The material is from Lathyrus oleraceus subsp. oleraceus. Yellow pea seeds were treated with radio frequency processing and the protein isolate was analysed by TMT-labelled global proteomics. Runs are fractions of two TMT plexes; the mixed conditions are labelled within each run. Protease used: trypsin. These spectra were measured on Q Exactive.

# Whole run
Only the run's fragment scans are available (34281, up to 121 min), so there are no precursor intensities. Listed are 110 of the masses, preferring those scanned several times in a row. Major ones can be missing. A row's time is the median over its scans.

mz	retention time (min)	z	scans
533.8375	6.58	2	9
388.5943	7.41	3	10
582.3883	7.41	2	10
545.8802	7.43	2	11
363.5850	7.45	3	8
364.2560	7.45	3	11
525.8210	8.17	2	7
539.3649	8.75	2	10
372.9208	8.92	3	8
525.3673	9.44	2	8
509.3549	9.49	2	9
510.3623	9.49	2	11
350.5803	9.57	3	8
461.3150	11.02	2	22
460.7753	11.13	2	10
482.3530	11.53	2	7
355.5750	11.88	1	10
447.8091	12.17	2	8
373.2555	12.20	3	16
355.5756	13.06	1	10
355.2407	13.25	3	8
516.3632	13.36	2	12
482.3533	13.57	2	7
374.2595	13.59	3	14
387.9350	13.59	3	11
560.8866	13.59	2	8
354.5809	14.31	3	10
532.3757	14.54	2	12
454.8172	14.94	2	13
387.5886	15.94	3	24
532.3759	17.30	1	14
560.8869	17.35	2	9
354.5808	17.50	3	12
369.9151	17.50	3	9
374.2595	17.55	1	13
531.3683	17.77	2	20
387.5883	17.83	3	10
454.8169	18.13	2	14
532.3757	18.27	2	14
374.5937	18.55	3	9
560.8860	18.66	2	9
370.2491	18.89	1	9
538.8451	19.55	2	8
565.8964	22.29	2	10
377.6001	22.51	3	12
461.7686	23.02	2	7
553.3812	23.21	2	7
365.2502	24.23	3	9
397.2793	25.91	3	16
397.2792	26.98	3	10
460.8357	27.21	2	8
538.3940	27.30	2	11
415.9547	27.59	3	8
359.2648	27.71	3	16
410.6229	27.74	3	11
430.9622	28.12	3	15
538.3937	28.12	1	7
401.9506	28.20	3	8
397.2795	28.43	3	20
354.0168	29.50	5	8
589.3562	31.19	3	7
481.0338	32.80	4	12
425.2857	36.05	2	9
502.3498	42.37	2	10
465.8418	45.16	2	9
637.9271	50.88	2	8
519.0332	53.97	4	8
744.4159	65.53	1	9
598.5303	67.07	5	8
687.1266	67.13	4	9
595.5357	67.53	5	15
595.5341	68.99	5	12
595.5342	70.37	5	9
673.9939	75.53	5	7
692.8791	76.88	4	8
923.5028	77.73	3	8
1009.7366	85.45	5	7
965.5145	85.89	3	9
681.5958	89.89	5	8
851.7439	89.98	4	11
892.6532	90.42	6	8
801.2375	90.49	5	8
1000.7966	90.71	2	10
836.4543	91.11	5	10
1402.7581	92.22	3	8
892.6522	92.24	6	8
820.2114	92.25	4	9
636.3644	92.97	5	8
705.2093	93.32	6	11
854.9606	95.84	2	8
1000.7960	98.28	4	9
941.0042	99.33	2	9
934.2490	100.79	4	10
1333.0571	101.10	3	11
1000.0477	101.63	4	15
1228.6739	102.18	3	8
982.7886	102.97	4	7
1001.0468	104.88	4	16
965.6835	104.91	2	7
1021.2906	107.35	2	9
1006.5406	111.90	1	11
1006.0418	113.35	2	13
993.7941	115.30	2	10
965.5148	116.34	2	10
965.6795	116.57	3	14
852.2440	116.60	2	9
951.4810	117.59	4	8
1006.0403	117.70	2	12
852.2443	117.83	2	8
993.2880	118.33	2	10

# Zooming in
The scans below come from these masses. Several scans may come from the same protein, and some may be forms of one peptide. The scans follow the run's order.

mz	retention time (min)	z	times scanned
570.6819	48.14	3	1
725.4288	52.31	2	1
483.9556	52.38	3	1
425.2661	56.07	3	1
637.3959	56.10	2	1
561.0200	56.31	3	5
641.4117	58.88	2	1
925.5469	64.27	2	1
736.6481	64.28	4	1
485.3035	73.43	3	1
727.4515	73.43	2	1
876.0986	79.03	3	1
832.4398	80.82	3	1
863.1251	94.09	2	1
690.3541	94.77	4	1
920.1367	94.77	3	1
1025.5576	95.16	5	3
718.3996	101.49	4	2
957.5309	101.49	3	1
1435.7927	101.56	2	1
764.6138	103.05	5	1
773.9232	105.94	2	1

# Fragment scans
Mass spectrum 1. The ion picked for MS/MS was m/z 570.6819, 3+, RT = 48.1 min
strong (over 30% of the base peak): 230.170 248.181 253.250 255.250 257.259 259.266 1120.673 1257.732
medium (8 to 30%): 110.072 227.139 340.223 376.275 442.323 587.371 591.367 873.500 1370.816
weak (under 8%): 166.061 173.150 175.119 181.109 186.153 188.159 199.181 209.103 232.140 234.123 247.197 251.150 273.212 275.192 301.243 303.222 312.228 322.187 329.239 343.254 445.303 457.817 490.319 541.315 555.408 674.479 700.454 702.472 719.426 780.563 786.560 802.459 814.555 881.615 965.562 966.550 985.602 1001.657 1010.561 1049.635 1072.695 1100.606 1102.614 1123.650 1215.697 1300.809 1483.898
Best match: [TMT6plex]-ILVYEYIPNK[TMT6plex] (confidence 0.60)
Protein: Cysteine-rich receptor-like protein kinase 10 (KIW84_065715, A0A9D5AA66), if the peptide is right
Marked peaks: 230.170 tag ion, 376.275 y1+, 587.371 y3+, 490.319 y2+, 555.408 b3+, 1123.650 b7+, 700.454 y4+, 343.254 b1+

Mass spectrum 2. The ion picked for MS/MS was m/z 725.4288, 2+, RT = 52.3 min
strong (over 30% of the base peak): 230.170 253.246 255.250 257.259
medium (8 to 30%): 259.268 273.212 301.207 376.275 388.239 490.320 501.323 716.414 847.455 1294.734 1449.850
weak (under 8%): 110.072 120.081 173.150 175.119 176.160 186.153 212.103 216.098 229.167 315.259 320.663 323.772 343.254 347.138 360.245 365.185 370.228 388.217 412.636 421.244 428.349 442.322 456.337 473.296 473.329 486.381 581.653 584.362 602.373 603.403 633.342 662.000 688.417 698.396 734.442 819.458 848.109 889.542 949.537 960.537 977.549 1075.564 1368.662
Best match: [TMT6plex]-ASLTNMINK[TMT6plex] (confidence 0.99)
Protein: Cytochrome P450 (KIW84_010073, A0A9D4YMG7)
Marked peaks: 230.170 tag ion, 716.414 b5+, 1449.850 parent+, 388.239 b2+, 273.212 a1+, 847.455 b6+, 501.323 b3+, 301.207 b1+, 490.320 y2+, 376.275 y1+, 603.403 y3+, 473.329 a3+, 602.373 b4+, 688.417 a5+, 960.537 b7+, 949.537 y6+, 819.458 a6+, 734.442 y4+, 584.362 b4-H2O+, 473.296 y2-NH3+, 347.138 TNM internal, 360.245 a2+, 698.396 b5-H2O+, 370.228 b2-H2O+

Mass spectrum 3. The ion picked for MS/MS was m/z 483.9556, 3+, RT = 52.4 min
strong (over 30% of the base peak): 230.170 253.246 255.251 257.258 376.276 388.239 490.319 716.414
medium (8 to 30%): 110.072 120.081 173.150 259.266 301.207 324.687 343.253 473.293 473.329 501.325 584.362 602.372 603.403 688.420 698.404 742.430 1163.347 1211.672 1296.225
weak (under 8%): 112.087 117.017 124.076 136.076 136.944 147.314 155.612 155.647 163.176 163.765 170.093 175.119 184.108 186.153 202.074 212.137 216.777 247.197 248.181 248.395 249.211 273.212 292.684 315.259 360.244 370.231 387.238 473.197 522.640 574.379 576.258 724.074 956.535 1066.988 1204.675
The same neutral mass as scan 2, at another charge and at about the same time. Shared peaks include that scan's b1+, b2+, b3+, b4+, b5+, y1+, y2+ and y3+.
Best match: [TMT6plex]-ASLTNMINK[TMT6plex] (confidence 0.99)
Protein: Cytochrome P450 (KIW84_010073, A0A9D4YMG7)
Marked peaks: 490.319 y2+, 230.170 tag ion, 716.414 b5+, 388.239 b2+, 376.276 y1+, 602.372 b4+, 584.362 b4-H2O+, 473.329 a3+, 501.325 b3+, 473.293 y2-NH3+, 301.207 b1+, 603.403 y3+, 698.404 b5-H2O+, 688.420 a5+, 273.212 a1+, 360.244 a2+, 574.379 a4+, 370.231 b2-H2O+

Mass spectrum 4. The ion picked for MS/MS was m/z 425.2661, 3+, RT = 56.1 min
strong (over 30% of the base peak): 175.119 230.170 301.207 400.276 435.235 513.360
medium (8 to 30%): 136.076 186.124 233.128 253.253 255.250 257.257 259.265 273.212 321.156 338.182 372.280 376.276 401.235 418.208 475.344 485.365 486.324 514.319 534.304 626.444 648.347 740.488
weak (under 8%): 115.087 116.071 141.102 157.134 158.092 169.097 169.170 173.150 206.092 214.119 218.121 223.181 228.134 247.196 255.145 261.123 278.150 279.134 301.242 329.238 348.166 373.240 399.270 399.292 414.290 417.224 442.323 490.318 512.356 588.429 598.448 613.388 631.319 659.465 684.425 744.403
Best match: [TMT6plex]-AVLINVPYR (confidence 0.99)
Protein: 40S ribosomal protein S7 (KIW84_011020, A0A9D4YMG3)
Marked peaks: 513.360 b3+, 400.276 b2+, 435.235 y3+, 301.207 b1+, 175.119 y1+, 230.170 tag ion, 372.280 a2+, 626.444 b4+, 233.128 PY-CO internal, 418.208 y3-NH3+, 648.347 y5+, 273.212 a1+, 338.182 y2+, 321.156 y2-NH3+, 740.488 b5+, 485.365 a3+, 136.076 imm(Y), 534.304 y4+, 186.124 NV-CO internal, 261.123 PY internal, 158.092 y1-NH3+, 631.319 y5-NH3+, 218.121 y3++, 598.448 a4+, 744.403 y6-NH3+, 228.134 IN internal, 417.224 y3-H2O+, 214.119 NV internal

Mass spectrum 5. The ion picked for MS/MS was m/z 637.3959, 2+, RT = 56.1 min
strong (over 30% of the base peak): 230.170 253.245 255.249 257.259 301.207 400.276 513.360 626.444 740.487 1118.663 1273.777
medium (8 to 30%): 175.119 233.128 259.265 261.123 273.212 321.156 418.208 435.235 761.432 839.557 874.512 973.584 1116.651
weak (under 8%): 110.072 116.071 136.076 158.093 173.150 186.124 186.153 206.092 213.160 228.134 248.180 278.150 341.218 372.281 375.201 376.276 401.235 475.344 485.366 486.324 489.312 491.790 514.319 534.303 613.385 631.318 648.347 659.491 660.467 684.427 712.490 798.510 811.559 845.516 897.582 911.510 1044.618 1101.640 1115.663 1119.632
The same neutral mass as scan 4, in a different charge state and at about the same time. Shared peaks include that scan's b2+, b3+, b4+, b5+, y1+, y3+, y4+ and y5+.
Best match: [TMT6plex]-AVLINVPYR (confidence 0.99)
Protein: 40S ribosomal protein S7 (KIW84_011020, A0A9D4YMG3)
Marked peaks: 230.170 tag ion, 740.487 b5+, 513.360 b3+, 1273.777 parent+, 626.444 b4+, 400.276 b2+, 301.207 b1+, 418.208 y3-NH3+, 175.119 y1+, 435.235 y3+, 973.584 y8+, 273.212 a1+, 321.156 y2-NH3+, 874.512 y7+, 839.557 b6+, 761.432 y6+, 372.281 a2+, 341.218 LIN internal, 534.303 y4+, 158.093 y1-NH3+, 712.490 a5+, 648.347 y5+, 631.318 y5-NH3+, 136.076 imm(Y), 485.366 a3+, 811.559 a6+

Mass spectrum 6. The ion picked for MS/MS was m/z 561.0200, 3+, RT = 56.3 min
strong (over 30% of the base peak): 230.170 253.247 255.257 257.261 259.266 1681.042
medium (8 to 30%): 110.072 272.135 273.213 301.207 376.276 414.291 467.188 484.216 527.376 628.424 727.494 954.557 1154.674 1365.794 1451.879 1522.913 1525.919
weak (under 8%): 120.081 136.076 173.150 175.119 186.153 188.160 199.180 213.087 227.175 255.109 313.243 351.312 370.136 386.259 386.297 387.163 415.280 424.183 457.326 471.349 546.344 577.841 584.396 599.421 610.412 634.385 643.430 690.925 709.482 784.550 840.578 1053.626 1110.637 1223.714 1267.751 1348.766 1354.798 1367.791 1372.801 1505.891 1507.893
Best match: [TMT6plex]-ALISLFK[TMT6plex]FQR (confidence 0.85)
Protein: Nuclear condensin complex subunit 3 C-terminal domain-containing protein (KIW84_053538, A0A9D5ADE6)
Marked peaks: 1681.042 parent+, 230.170 tag ion, 301.207 b1+, 527.376 b3+, 414.291 b2+, 1154.674 y7+, 727.494 b5+, 273.213 a1+, 954.557 y5+, 1267.751 y8+, 386.297 a2+, 690.925 y9++, 709.482 b5-H2O+, 577.841 y7++, 120.081 imm(F), 175.119 y1+, 634.385 y8++

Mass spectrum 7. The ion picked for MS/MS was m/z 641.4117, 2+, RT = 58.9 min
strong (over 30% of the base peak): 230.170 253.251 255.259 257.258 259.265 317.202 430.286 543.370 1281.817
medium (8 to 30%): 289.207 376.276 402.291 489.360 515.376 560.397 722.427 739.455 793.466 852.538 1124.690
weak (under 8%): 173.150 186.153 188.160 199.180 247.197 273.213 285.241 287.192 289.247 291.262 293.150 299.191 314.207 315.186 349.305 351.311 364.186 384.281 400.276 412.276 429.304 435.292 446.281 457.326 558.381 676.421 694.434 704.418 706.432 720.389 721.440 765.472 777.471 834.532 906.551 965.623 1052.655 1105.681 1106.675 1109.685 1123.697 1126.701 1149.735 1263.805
Best match: [TMT6plex]-SLLYSIK[TMT6plex] (confidence 0.75)
Marked peaks: 230.170 tag ion, 430.286 b2+, 317.202 b1+, 1281.817 parent+, 543.370 b3+, 376.276 y1+, 402.291 a2+, 722.427 y4-NH3+, 739.455 y4+, 793.466 b5+, 489.360 y2+, 289.207 a1+, 515.376 a3+, 852.538 y5+, 706.432 b4+, 412.276 b2-H2O+, 906.551 b6+, 721.440 y4-H2O+, 765.472 a5+, 965.623 y6+, 558.381 y3-H2O+, 364.186 LYS internal, 834.532 y5-H2O+

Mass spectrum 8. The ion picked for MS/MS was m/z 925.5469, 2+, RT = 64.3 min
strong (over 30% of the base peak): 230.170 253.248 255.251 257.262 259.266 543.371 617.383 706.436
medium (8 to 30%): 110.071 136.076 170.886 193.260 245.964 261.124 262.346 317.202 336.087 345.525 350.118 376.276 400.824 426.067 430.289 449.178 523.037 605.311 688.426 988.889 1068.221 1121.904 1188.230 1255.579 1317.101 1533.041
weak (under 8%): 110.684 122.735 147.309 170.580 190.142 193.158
Best match: [TMT6plex]-SILYVPPYAPSGK[TMT6plex] (confidence 0.90)
Protein: Histidine kinase/HSP90-like ATPase domain-containing protein (KIW84_020095, A0A9D4Y4T0)
Marked peaks: 230.170 tag ion, 543.371 b3+, 617.383 y4+, 706.436 b4+, 430.289 b2+, 376.276 y1+, 317.202 b1+, 688.426 y5+, 136.076 imm(Y)

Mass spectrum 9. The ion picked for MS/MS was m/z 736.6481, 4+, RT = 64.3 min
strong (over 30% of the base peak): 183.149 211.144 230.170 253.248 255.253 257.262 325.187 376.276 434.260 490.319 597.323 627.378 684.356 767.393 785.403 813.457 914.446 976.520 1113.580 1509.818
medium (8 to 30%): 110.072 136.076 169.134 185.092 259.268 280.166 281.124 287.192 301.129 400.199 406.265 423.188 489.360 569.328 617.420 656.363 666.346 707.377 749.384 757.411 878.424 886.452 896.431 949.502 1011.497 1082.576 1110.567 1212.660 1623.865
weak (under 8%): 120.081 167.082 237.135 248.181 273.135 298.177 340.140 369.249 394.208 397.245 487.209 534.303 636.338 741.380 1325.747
Best match: [TMT6plex]-GFYSTEPVPLNPSIVHYWHNK[TMT6plex] (confidence 0.99)
Protein: ATP-dependent 6-phosphofructokinase (PFK, A0A9D5AMG6)
Marked peaks: 914.446 b6+, 627.378 y3+, 230.170 tag ion, 813.457 y4+, 1113.580 y6+, 490.319 y2+, 434.260 b2+, 183.149 PL-CO internal, 976.520 y5+, 684.356 b4+, 597.323 b3+, 1509.818 y10+, 376.276 y1+, 767.393 b5-H2O+, 211.144 PL internal, 785.403 b5+, 325.187 PLN internal, 110.072 imm(H), 886.452 a6+, 136.076 imm(Y), 406.265 a2+, 666.346 b4-H2O+, 569.328 a3+, 757.411 a5+, 1011.497 b7+, 896.431 b6-H2O+, 301.129 HY internal, 1110.567 b8+, 287.192 b1+, 280.166 PSI-H2O internal, 400.199 VHY internal, 1082.576 a8+, 1623.865 y11+, 185.092 PS internal, 656.363 a4+, 298.177 PSI internal, 120.081 imm(F), 487.209 HYW internal, 167.082 PS-H2O internal, 273.135 HY-CO internal, 237.135 VH internal, 534.303 PSIVH internal, 397.245 PSIV internal

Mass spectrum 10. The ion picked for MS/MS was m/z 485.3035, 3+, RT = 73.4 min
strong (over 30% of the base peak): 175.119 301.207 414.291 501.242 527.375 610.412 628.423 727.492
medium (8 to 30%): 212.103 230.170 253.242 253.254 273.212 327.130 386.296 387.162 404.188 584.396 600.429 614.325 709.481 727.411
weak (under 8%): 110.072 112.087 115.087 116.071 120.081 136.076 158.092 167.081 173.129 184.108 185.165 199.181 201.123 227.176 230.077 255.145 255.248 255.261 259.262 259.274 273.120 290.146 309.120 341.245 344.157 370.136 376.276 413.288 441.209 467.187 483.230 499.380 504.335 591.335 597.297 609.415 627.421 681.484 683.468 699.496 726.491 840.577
Best match: [TMT6plex]-AILTVLLPNDR (confidence 0.75)
Marked peaks: 501.242 y4+, 628.423 b4+, 610.412 b4-H2O+, 414.291 b2+, 527.375 b3+, 301.207 b1+, 175.119 y1+, 727.492 b5+, 709.481 b5-H2O+, 727.411 y6+, 614.325 y5+, 230.170 tag ion, 386.296 a2+, 404.188 y3+, 212.103 PN internal, 387.162 y3-NH3+, 327.130 PND internal, 273.212 a1+, 600.429 a4+, 158.092 y1-NH3+, 840.577 b6+, 499.380 a3+, 699.496 a5+, 290.146 y2+, 199.181 IL-CO internal, 273.120 y2-NH3+, 112.087 imm(R-NH3), 230.077 ND internal, 184.108 PN-CO internal, 597.297 y5-NH3+, 483.230 y4-H2O+, 173.129 TV-CO internal, 201.123 TV internal, 227.176 IL internal

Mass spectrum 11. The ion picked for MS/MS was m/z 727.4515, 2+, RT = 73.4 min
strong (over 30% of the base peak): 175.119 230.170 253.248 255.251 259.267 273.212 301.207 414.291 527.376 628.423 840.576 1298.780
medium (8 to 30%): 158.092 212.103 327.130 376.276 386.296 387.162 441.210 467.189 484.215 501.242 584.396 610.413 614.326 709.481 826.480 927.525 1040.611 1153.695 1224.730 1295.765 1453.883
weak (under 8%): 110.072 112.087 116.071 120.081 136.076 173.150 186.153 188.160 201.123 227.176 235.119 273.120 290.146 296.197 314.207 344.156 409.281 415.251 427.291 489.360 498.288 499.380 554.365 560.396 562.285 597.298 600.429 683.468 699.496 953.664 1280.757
Best match: [TMT6plex]-AILTVLLPNDR (confidence 0.75)
Marked peaks: 230.170 tag ion, 301.207 b1+, 175.119 y1+, 628.423 b4+, 414.291 b2+, 840.576 b6+, 273.212 a1+, 527.376 b3+, 484.215 y4-NH3+, 501.242 y4+, 1040.611 y9+, 709.481 b5-H2O+, 610.413 b4-H2O+, 927.525 y8+, 386.296 a2+, 1153.695 y10+, 212.103 PN internal, 327.130 PND internal, 614.326 y5+, 826.480 y7+, 158.092 y1-NH3+, 387.162 y3-NH3+, 314.207 LTV internal, 296.197 LTV-H2O internal, 427.291 ILTV internal, 953.664 b7+, 201.123 TV internal, 499.380 a3+, 597.298 y5-NH3+, 290.146 y2+, 112.087 imm(R-NH3), 273.120 y2-NH3+, 600.429 a4+, 227.176 IL internal

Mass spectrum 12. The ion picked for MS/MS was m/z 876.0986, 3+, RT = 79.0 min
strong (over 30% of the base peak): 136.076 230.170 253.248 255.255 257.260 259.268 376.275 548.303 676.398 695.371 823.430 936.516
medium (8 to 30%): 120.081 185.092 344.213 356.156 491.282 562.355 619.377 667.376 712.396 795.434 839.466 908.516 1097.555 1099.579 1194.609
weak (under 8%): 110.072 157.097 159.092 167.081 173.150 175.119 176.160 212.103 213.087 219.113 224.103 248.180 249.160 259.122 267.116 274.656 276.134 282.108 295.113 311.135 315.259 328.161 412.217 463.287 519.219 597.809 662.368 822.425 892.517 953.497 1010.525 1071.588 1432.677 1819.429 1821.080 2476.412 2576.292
Best match: [TMT6plex]-NFGFQLYMSDPSGNYGGWK[TMT6plex] (confidence 0.99)
Protein: Proteasome subunit alpha type (KIW84_024936, A0A9D4YI37)
Marked peaks: 823.430 b5+, 695.371 b4+, 676.398 y4+, 136.076 imm(Y), 230.170 tag ion, 548.303 b3+, 936.516 b6+, 376.275 y1+, 120.081 imm(F), 667.376 a4+, 344.213 b1+, 619.377 y3+, 795.434 a5+, 1194.609 y9+, 1099.579 b7+, 562.355 y2+, 491.282 b2+, 839.466 y5+, 185.092 PS internal, 1097.555 y8+, 356.156 PSGN internal, 908.516 a6+, 1010.525 y7+, 1071.588 a7+, 267.116 YM-CO internal, 157.097 PS-CO internal, 1432.677 b10+, 159.092 imm(W), 463.287 a2+, 167.081 PS-H2O internal, 519.219 PSGNY internal, 276.134 FQ internal, 295.113 YM internal, 597.809 y9++, 213.087 DP internal, 953.497 y6+

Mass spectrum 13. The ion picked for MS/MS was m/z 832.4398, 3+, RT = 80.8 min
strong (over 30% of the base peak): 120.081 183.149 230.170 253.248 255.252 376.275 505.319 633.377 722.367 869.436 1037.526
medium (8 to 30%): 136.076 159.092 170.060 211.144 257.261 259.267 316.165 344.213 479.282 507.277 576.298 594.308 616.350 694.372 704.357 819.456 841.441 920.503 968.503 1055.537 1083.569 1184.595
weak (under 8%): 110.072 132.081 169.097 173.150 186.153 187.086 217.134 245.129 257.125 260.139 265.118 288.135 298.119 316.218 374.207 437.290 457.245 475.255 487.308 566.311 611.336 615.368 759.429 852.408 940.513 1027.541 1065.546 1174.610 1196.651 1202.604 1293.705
Best match: [TMT6plex]-NYSQFVSFPIYTWQEK[TMT6plex] (confidence 0.99)
Protein: Histidine kinase/HSP90-like ATPase domain-containing protein (KIW84_020095, A0A9D4Y4T0)
Marked peaks: 722.367 b4+, 120.081 imm(F), 869.436 b5+, 1037.526 b7-H2O+, 376.275 y1+, 505.319 y2+, 230.170 tag ion, 183.149 PI-CO internal, 633.377 y3+, 1055.537 b7+, 968.503 b6+, 819.456 y4+, 594.308 b3+, 841.441 a5+, 211.144 PI internal, 507.277 b2+, 920.503 y5+, 344.213 b1+, 704.357 b4-H2O+, 576.298 b3-H2O+, 694.372 a4+, 1083.569 y6+, 616.350 y3-NH3+, 159.092 imm(W), 1184.595 b8-H2O+, 136.076 imm(Y), 479.282 a2+, 1293.705 y8+, 940.513 a6+, 374.207 PIY internal, 1174.610 a8+, 1202.604 b8+, 260.139 TW-CO internal, 487.308 y2-H2O+, 288.135 TW internal, 1027.541 a7+, 852.408 b5-NH3+, 615.368 y3-H2O+, 566.311 a3+, 245.129 FP internal, 217.134 FP-CO internal, 265.118 YT internal, 1196.651 y7+, 316.218 a1+, 475.255 PIYT internal

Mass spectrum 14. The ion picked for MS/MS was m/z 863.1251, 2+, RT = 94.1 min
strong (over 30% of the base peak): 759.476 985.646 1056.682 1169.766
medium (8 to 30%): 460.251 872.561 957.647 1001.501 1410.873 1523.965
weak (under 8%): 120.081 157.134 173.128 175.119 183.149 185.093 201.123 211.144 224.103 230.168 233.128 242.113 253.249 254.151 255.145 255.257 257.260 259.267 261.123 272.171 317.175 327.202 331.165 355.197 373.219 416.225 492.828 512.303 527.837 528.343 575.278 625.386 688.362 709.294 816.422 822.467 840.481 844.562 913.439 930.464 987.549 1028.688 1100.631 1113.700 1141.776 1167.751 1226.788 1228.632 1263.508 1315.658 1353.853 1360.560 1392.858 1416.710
Best match: no reliable match

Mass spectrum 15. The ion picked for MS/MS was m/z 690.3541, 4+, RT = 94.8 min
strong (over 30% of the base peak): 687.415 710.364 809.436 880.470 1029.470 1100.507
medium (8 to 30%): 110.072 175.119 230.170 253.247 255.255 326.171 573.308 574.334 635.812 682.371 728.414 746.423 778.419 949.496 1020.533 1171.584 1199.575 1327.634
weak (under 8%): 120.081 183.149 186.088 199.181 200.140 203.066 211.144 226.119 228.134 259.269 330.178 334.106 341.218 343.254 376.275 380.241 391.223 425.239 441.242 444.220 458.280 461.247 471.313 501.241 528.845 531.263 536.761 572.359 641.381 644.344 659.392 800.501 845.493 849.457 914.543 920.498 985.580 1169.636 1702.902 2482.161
Best match: [+229.1629]-IDDHVAC[+45.9877]AVAGIMSDANILINTAR (confidence 0.90)
Protein: Proteasome subunit alpha type (KIW84_024936, A0A9D4YI37)
Marked peaks: 1100.507 b8+, 710.364 b4+, 880.470 b6+, 1029.470 b7+, 809.436 b5+, 687.415 y6+, 1199.575 b9+, 1327.634 b11+, 574.334 y5+, 682.371 a4+, 573.308 b3+, 175.119 y1+, 1171.584 a9+, 635.812 b10++, 230.170 tag ion, 110.072 imm(H), 914.543 y8+, 461.247 y4+, 458.280 b2+, 228.134 NI internal, 343.254 b1+, 800.501 y7+, 200.140 NI-CO internal, 985.580 y9+, 186.088 AN internal, 330.178 y3-NH3+, 1169.636 y11-H2O+, 203.066 SD internal, 341.218 NIL internal, 444.220 y4-NH3+, 334.106 MSD internal

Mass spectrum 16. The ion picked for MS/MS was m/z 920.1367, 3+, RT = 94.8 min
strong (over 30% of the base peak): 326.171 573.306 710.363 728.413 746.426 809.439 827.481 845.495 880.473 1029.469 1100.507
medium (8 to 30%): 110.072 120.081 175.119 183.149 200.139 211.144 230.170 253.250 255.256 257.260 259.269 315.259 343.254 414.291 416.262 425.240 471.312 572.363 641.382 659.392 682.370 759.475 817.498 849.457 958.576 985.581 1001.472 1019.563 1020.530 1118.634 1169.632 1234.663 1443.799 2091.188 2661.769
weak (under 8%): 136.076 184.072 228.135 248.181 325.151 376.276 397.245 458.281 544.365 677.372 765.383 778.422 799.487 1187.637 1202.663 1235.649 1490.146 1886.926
Same neutral mass as scan 15, at another charge and at about the same time. Recurring here: scan 15's b3+, b4+, b5+, b6+, b7+, b8+, y1+ and y9+.
Best match: [+229.1629]-IDDHVAC[+45.9877]AVAGIMSDANILINTAR (confidence 0.90)
Protein: Proteasome subunit alpha type (KIW84_024936, A0A9D4YI37)
Marked peaks: 710.363 b4+, 880.473 b6+, 809.439 b5+, 1029.469 b7+, 1100.507 b8+, 573.306 b3+, 682.370 a4+, 230.170 tag ion, 175.119 y1+, 343.254 b1+, 110.072 imm(H), 1001.472 a7+, 1169.632 y11-H2O+, 985.581 y9+, 315.259 a1+, 228.135 VAG internal, 1187.637 y11+, 458.281 b2+

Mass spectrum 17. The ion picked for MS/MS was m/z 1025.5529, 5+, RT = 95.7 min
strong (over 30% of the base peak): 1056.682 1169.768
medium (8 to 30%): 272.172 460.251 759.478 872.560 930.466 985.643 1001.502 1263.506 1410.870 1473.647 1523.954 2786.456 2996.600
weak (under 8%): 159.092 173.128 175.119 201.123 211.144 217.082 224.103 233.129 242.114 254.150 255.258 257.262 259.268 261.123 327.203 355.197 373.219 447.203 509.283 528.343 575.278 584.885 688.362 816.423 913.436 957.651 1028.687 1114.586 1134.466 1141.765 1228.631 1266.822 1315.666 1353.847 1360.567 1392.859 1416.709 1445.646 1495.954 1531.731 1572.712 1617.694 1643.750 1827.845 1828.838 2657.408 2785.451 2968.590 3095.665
Best match: no peptide assigned

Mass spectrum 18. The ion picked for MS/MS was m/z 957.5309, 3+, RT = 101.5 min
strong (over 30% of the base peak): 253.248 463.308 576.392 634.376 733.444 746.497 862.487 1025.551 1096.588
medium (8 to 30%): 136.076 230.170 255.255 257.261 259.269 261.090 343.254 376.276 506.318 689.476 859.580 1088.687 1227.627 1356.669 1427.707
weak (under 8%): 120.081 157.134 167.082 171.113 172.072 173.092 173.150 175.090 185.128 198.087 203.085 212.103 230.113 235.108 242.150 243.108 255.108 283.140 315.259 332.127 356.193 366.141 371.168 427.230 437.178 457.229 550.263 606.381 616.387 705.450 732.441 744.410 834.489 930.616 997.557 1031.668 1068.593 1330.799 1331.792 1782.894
Best match: [TMT6plex]-LYQVEYAMEAIGNAGTAIGILSK[TMT6plex] (confidence 0.99)
Protein: Proteasome subunit alpha type (KIW84_024936, A0A9D4YI37)
Marked peaks: 862.487 b5+, 1096.588 b7+, 1025.551 b6+, 746.497 y5+, 463.308 y2+, 634.376 b3+, 576.392 y3+, 733.444 b4+, 136.076 imm(Y), 376.276 y1+, 230.170 tag ion, 859.580 y6+, 1227.627 b8+, 1356.669 b9+, 261.090 ME internal, 343.254 b1+, 689.476 y4+, 1088.687 y9+, 1427.707 b10+, 506.318 b2+, 930.616 y7+, 332.127 AME internal, 997.557 a6+, 1782.894 b14+, 243.108 GNA internal, 212.103 AGT-H2O internal, 834.489 a5+, 203.085 AM internal, 606.381 a3+, 705.450 a4+, 157.134 AI-CO internal, 175.090 AM-CO internal, 1031.668 y8+, 315.259 a1+, 185.128 AI internal, 172.072 GN internal, 235.108 YA internal, 1331.792 y12+ isotope, 242.150 AIG internal, 1330.799 y12+, 356.193 AIGN internal, 171.113 IG internal, 1068.593 a7+, 173.092 TA internal, 230.113 AGT internal

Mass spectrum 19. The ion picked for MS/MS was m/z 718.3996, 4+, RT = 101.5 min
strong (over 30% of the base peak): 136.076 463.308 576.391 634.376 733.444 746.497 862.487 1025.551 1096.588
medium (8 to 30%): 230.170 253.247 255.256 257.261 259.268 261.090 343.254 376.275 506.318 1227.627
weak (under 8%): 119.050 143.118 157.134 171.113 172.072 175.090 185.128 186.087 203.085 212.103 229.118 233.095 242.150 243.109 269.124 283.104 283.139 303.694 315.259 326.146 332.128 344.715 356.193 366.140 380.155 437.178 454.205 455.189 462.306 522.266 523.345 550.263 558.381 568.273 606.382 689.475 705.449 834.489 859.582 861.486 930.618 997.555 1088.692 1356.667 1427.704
The same neutral mass as scan 18, at another charge and at about the same time. Shared peaks include that scan's y1+, y2+, y3+, y4+, y5+, y6+, y7+ and y9+.
Best match: [TMT6plex]-LYQVEYAMEAIGNAGTAIGILSK[TMT6plex] (confidence 0.99)
Protein: Proteasome subunit alpha type (KIW84_024936, A0A9D4YI37)
Marked peaks: 862.487 b5+, 463.308 y2+, 1096.588 b7+, 1025.551 b6+, 634.376 b3+, 136.076 imm(Y), 576.391 y3+, 733.444 b4+, 746.497 y5+, 376.275 y1+, 230.170 tag ion, 506.318 b2+, 1227.627 b8+, 261.090 ME internal, 343.254 b1+, 689.475 y4+, 859.582 y6+, 332.128 AME internal, 834.489 a5+, 1356.667 b9+, 997.555 a6+, 1427.704 b10+, 229.118 VE internal, 203.085 AM internal, 930.618 y7+, 143.118 IG-CO internal, 1088.692 y9+, 705.449 a4+, 606.382 a3+, 172.072 GN internal, 315.259 a1+, 157.134 AI-CO internal, 186.087 NA internal, 185.128 AI internal, 243.109 GNA internal, 233.095 ME-CO internal, 175.090 AM-CO internal, 558.381 y3-H2O+, 356.193 AIGN internal, 171.113 IG internal, 242.150 AIG internal

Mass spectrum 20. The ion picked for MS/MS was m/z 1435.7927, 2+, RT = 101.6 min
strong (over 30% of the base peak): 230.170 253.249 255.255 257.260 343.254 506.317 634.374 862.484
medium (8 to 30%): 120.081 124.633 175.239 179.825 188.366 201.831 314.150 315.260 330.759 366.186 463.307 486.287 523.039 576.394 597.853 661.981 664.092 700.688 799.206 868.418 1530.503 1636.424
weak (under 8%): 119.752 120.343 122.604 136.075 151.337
The same neutral mass as scan 18, at another charge and at about the same time. Shared peaks include that scan's b1+, b2+, b3+, b5+, y2+ and y3+.
Best match: [TMT6plex]-LYQVEYAMEAIGNAGTAIGILSK[TMT6plex] (confidence 0.90)
Protein: Proteasome subunit alpha type (KIW84_024936, A0A9D4YI37)
Marked peaks: 230.170 tag ion, 862.484 b5+, 634.374 b3+, 343.254 b1+, 506.317 b2+, 315.260 a1+, 463.307 y2+, 576.394 y3+, 136.075 imm(Y)

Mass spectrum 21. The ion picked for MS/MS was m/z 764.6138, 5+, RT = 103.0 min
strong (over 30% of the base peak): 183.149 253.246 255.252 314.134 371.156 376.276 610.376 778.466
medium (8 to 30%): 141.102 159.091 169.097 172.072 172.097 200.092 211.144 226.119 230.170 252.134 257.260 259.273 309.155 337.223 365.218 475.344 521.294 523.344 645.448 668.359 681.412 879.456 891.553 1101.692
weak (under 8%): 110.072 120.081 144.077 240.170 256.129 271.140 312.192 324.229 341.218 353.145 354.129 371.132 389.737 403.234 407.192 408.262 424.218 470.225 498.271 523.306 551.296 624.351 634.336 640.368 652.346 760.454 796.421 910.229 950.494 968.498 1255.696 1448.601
Best match: [TMT6plex]-SFGFQTAVEMAQQAISAAHVEAESAVNGIGLVK[TMT6plex] (confidence 0.60)
Protein: ATP-dependent 6-phosphofructokinase (PFK, A0A9D5AMG6), if the peptide is right
Marked peaks: 376.276 y1+, 230.170 tag ion, 475.344 y2+, 879.456 b6-H2O+, 645.448 y4+, 521.294 b3+, 668.359 b4+, 120.081 imm(F), 796.421 b5+, 950.494 b7-H2O+, 968.498 b7+, 640.368 a4+, 110.072 imm(H)

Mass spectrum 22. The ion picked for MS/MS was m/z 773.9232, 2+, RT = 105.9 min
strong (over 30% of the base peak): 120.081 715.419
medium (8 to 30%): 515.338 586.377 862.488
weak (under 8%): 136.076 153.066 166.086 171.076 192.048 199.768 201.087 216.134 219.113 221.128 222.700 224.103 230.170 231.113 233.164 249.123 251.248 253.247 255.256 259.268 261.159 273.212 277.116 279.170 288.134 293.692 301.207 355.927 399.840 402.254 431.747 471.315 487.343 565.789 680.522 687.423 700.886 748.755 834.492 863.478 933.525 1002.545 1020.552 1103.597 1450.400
Best match: [TMT6plex]-ATLAEFASTFIF (confidence 0.99)
Protein: Probable aquaporin TIP-type (KIW84_013311, A0A9D5GXV7)
Marked peaks: 715.419 b5+, 120.081 imm(F), 586.377 b4+, 862.488 b6+, 515.338 b3+, 687.423 a5+, 1002.545 b8-H2O+, 402.254 b2+, 230.170 tag ion, 933.525 b7+, 1020.552 b8+, 834.492 a6+, 301.207 b1+, 1103.597 b9-H2O+, 487.343 a3+, 279.170 y2+, 249.123 TF internal, 221.128 TF-CO internal, 273.212 a1+, 277.116 EF internal, 231.113 TF-H2O internal, 219.113 FA internal, 166.086 y1+, 261.159 y2-H2O+, 201.087 AE internal

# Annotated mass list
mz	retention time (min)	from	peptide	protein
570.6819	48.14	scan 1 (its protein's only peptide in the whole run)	[TMT6plex]-ILVYEYIPNK[TMT6plex] (uncertain)	Cysteine-rich receptor-like protein kinase 10 (A0A9D5AA66), if the peptide is right (rests on one peptide)
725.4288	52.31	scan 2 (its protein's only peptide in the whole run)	[TMT6plex]-ASLTNMINK[TMT6plex]	Cytochrome P450 (A0A9D4YMG7) (rests on one peptide)
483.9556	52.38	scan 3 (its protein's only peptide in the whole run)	[TMT6plex]-ASLTNMINK[TMT6plex]	Cytochrome P450 (A0A9D4YMG7) (rests on one peptide)
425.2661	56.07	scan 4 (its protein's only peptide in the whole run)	[TMT6plex]-AVLINVPYR	40S ribosomal protein S7 (A0A9D4YMG3) (rests on one peptide)
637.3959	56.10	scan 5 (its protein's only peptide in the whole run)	[TMT6plex]-AVLINVPYR	40S ribosomal protein S7 (A0A9D4YMG3) (rests on one peptide)
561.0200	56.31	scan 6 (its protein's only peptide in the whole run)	[TMT6plex]-ALISLFK[TMT6plex]FQR	Nuclear condensin complex subunit 3 C-terminal domain-containing protein (A0A9D5ADE6) (rests on one peptide)
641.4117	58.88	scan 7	[TMT6plex]-SLLYSIK[TMT6plex] (uncertain)	-
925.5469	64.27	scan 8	[TMT6plex]-SILYVPPYAPSGK[TMT6plex]	Histidine kinase/HSP90-like ATPase domain-containing protein (A0A9D4Y4T0)
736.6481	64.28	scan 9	[TMT6plex]-GFYSTEPVPLNPSIVHYWHNK[TMT6plex]	PFK
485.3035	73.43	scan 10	[TMT6plex]-AILTVLLPNDR (uncertain)	-
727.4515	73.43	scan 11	[TMT6plex]-AILTVLLPNDR (uncertain)	-
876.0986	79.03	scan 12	[TMT6plex]-NFGFQLYMSDPSGNYGGWK[TMT6plex]	Proteasome subunit alpha type (A0A9D4YI37)
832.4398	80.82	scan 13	[TMT6plex]-NYSQFVSFPIYTWQEK[TMT6plex]	Histidine kinase/HSP90-like ATPase domain-containing protein (A0A9D4Y4T0)
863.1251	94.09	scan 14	unknown	-
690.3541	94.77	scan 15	[+229.1629]-IDDHVAC[+45.9877]AVAGIMSDANILINTAR	Proteasome subunit alpha type (A0A9D4YI37)
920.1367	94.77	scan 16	[+229.1629]-IDDHVAC[+45.9877]AVAGIMSDANILINTAR	Proteasome subunit alpha type (A0A9D4YI37)
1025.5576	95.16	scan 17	unknown	-
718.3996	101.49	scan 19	[TMT6plex]-LYQVEYAMEAIGNAGTAIGILSK[TMT6plex]	Proteasome subunit alpha type (A0A9D4YI37)
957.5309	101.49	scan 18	[TMT6plex]-LYQVEYAMEAIGNAGTAIGILSK[TMT6plex]	Proteasome subunit alpha type (A0A9D4YI37)
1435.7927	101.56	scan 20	[TMT6plex]-LYQVEYAMEAIGNAGTAIGILSK[TMT6plex]	Proteasome subunit alpha type (A0A9D4YI37)
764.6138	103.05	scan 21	[TMT6plex]-SFGFQTAVEMAQQAISAAHVEAESAVNGIGLVK[TMT6plex] (uncertain)	PFK, if the peptide is right
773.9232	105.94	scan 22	[TMT6plex]-ATLAEFASTFIF	Probable aquaporin TIP-type (A0A9D5GXV7)

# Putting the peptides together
- Scans 8 and 13: 2 peptides of Histidine kinase/HSP90-like ATPase domain-containing protein (KIW84_020095, A0A9D4Y4T0). These scans cover residues 288-303 and 395-407 of its 792 residues.
- Scans 12, 15, 16, 18, 19 and 20: 3 peptides of Proteasome subunit alpha type (KIW84_024936, A0A9D4YI37). These scans cover residues 18-40, 68-91 and 142-160 of its 250 residues.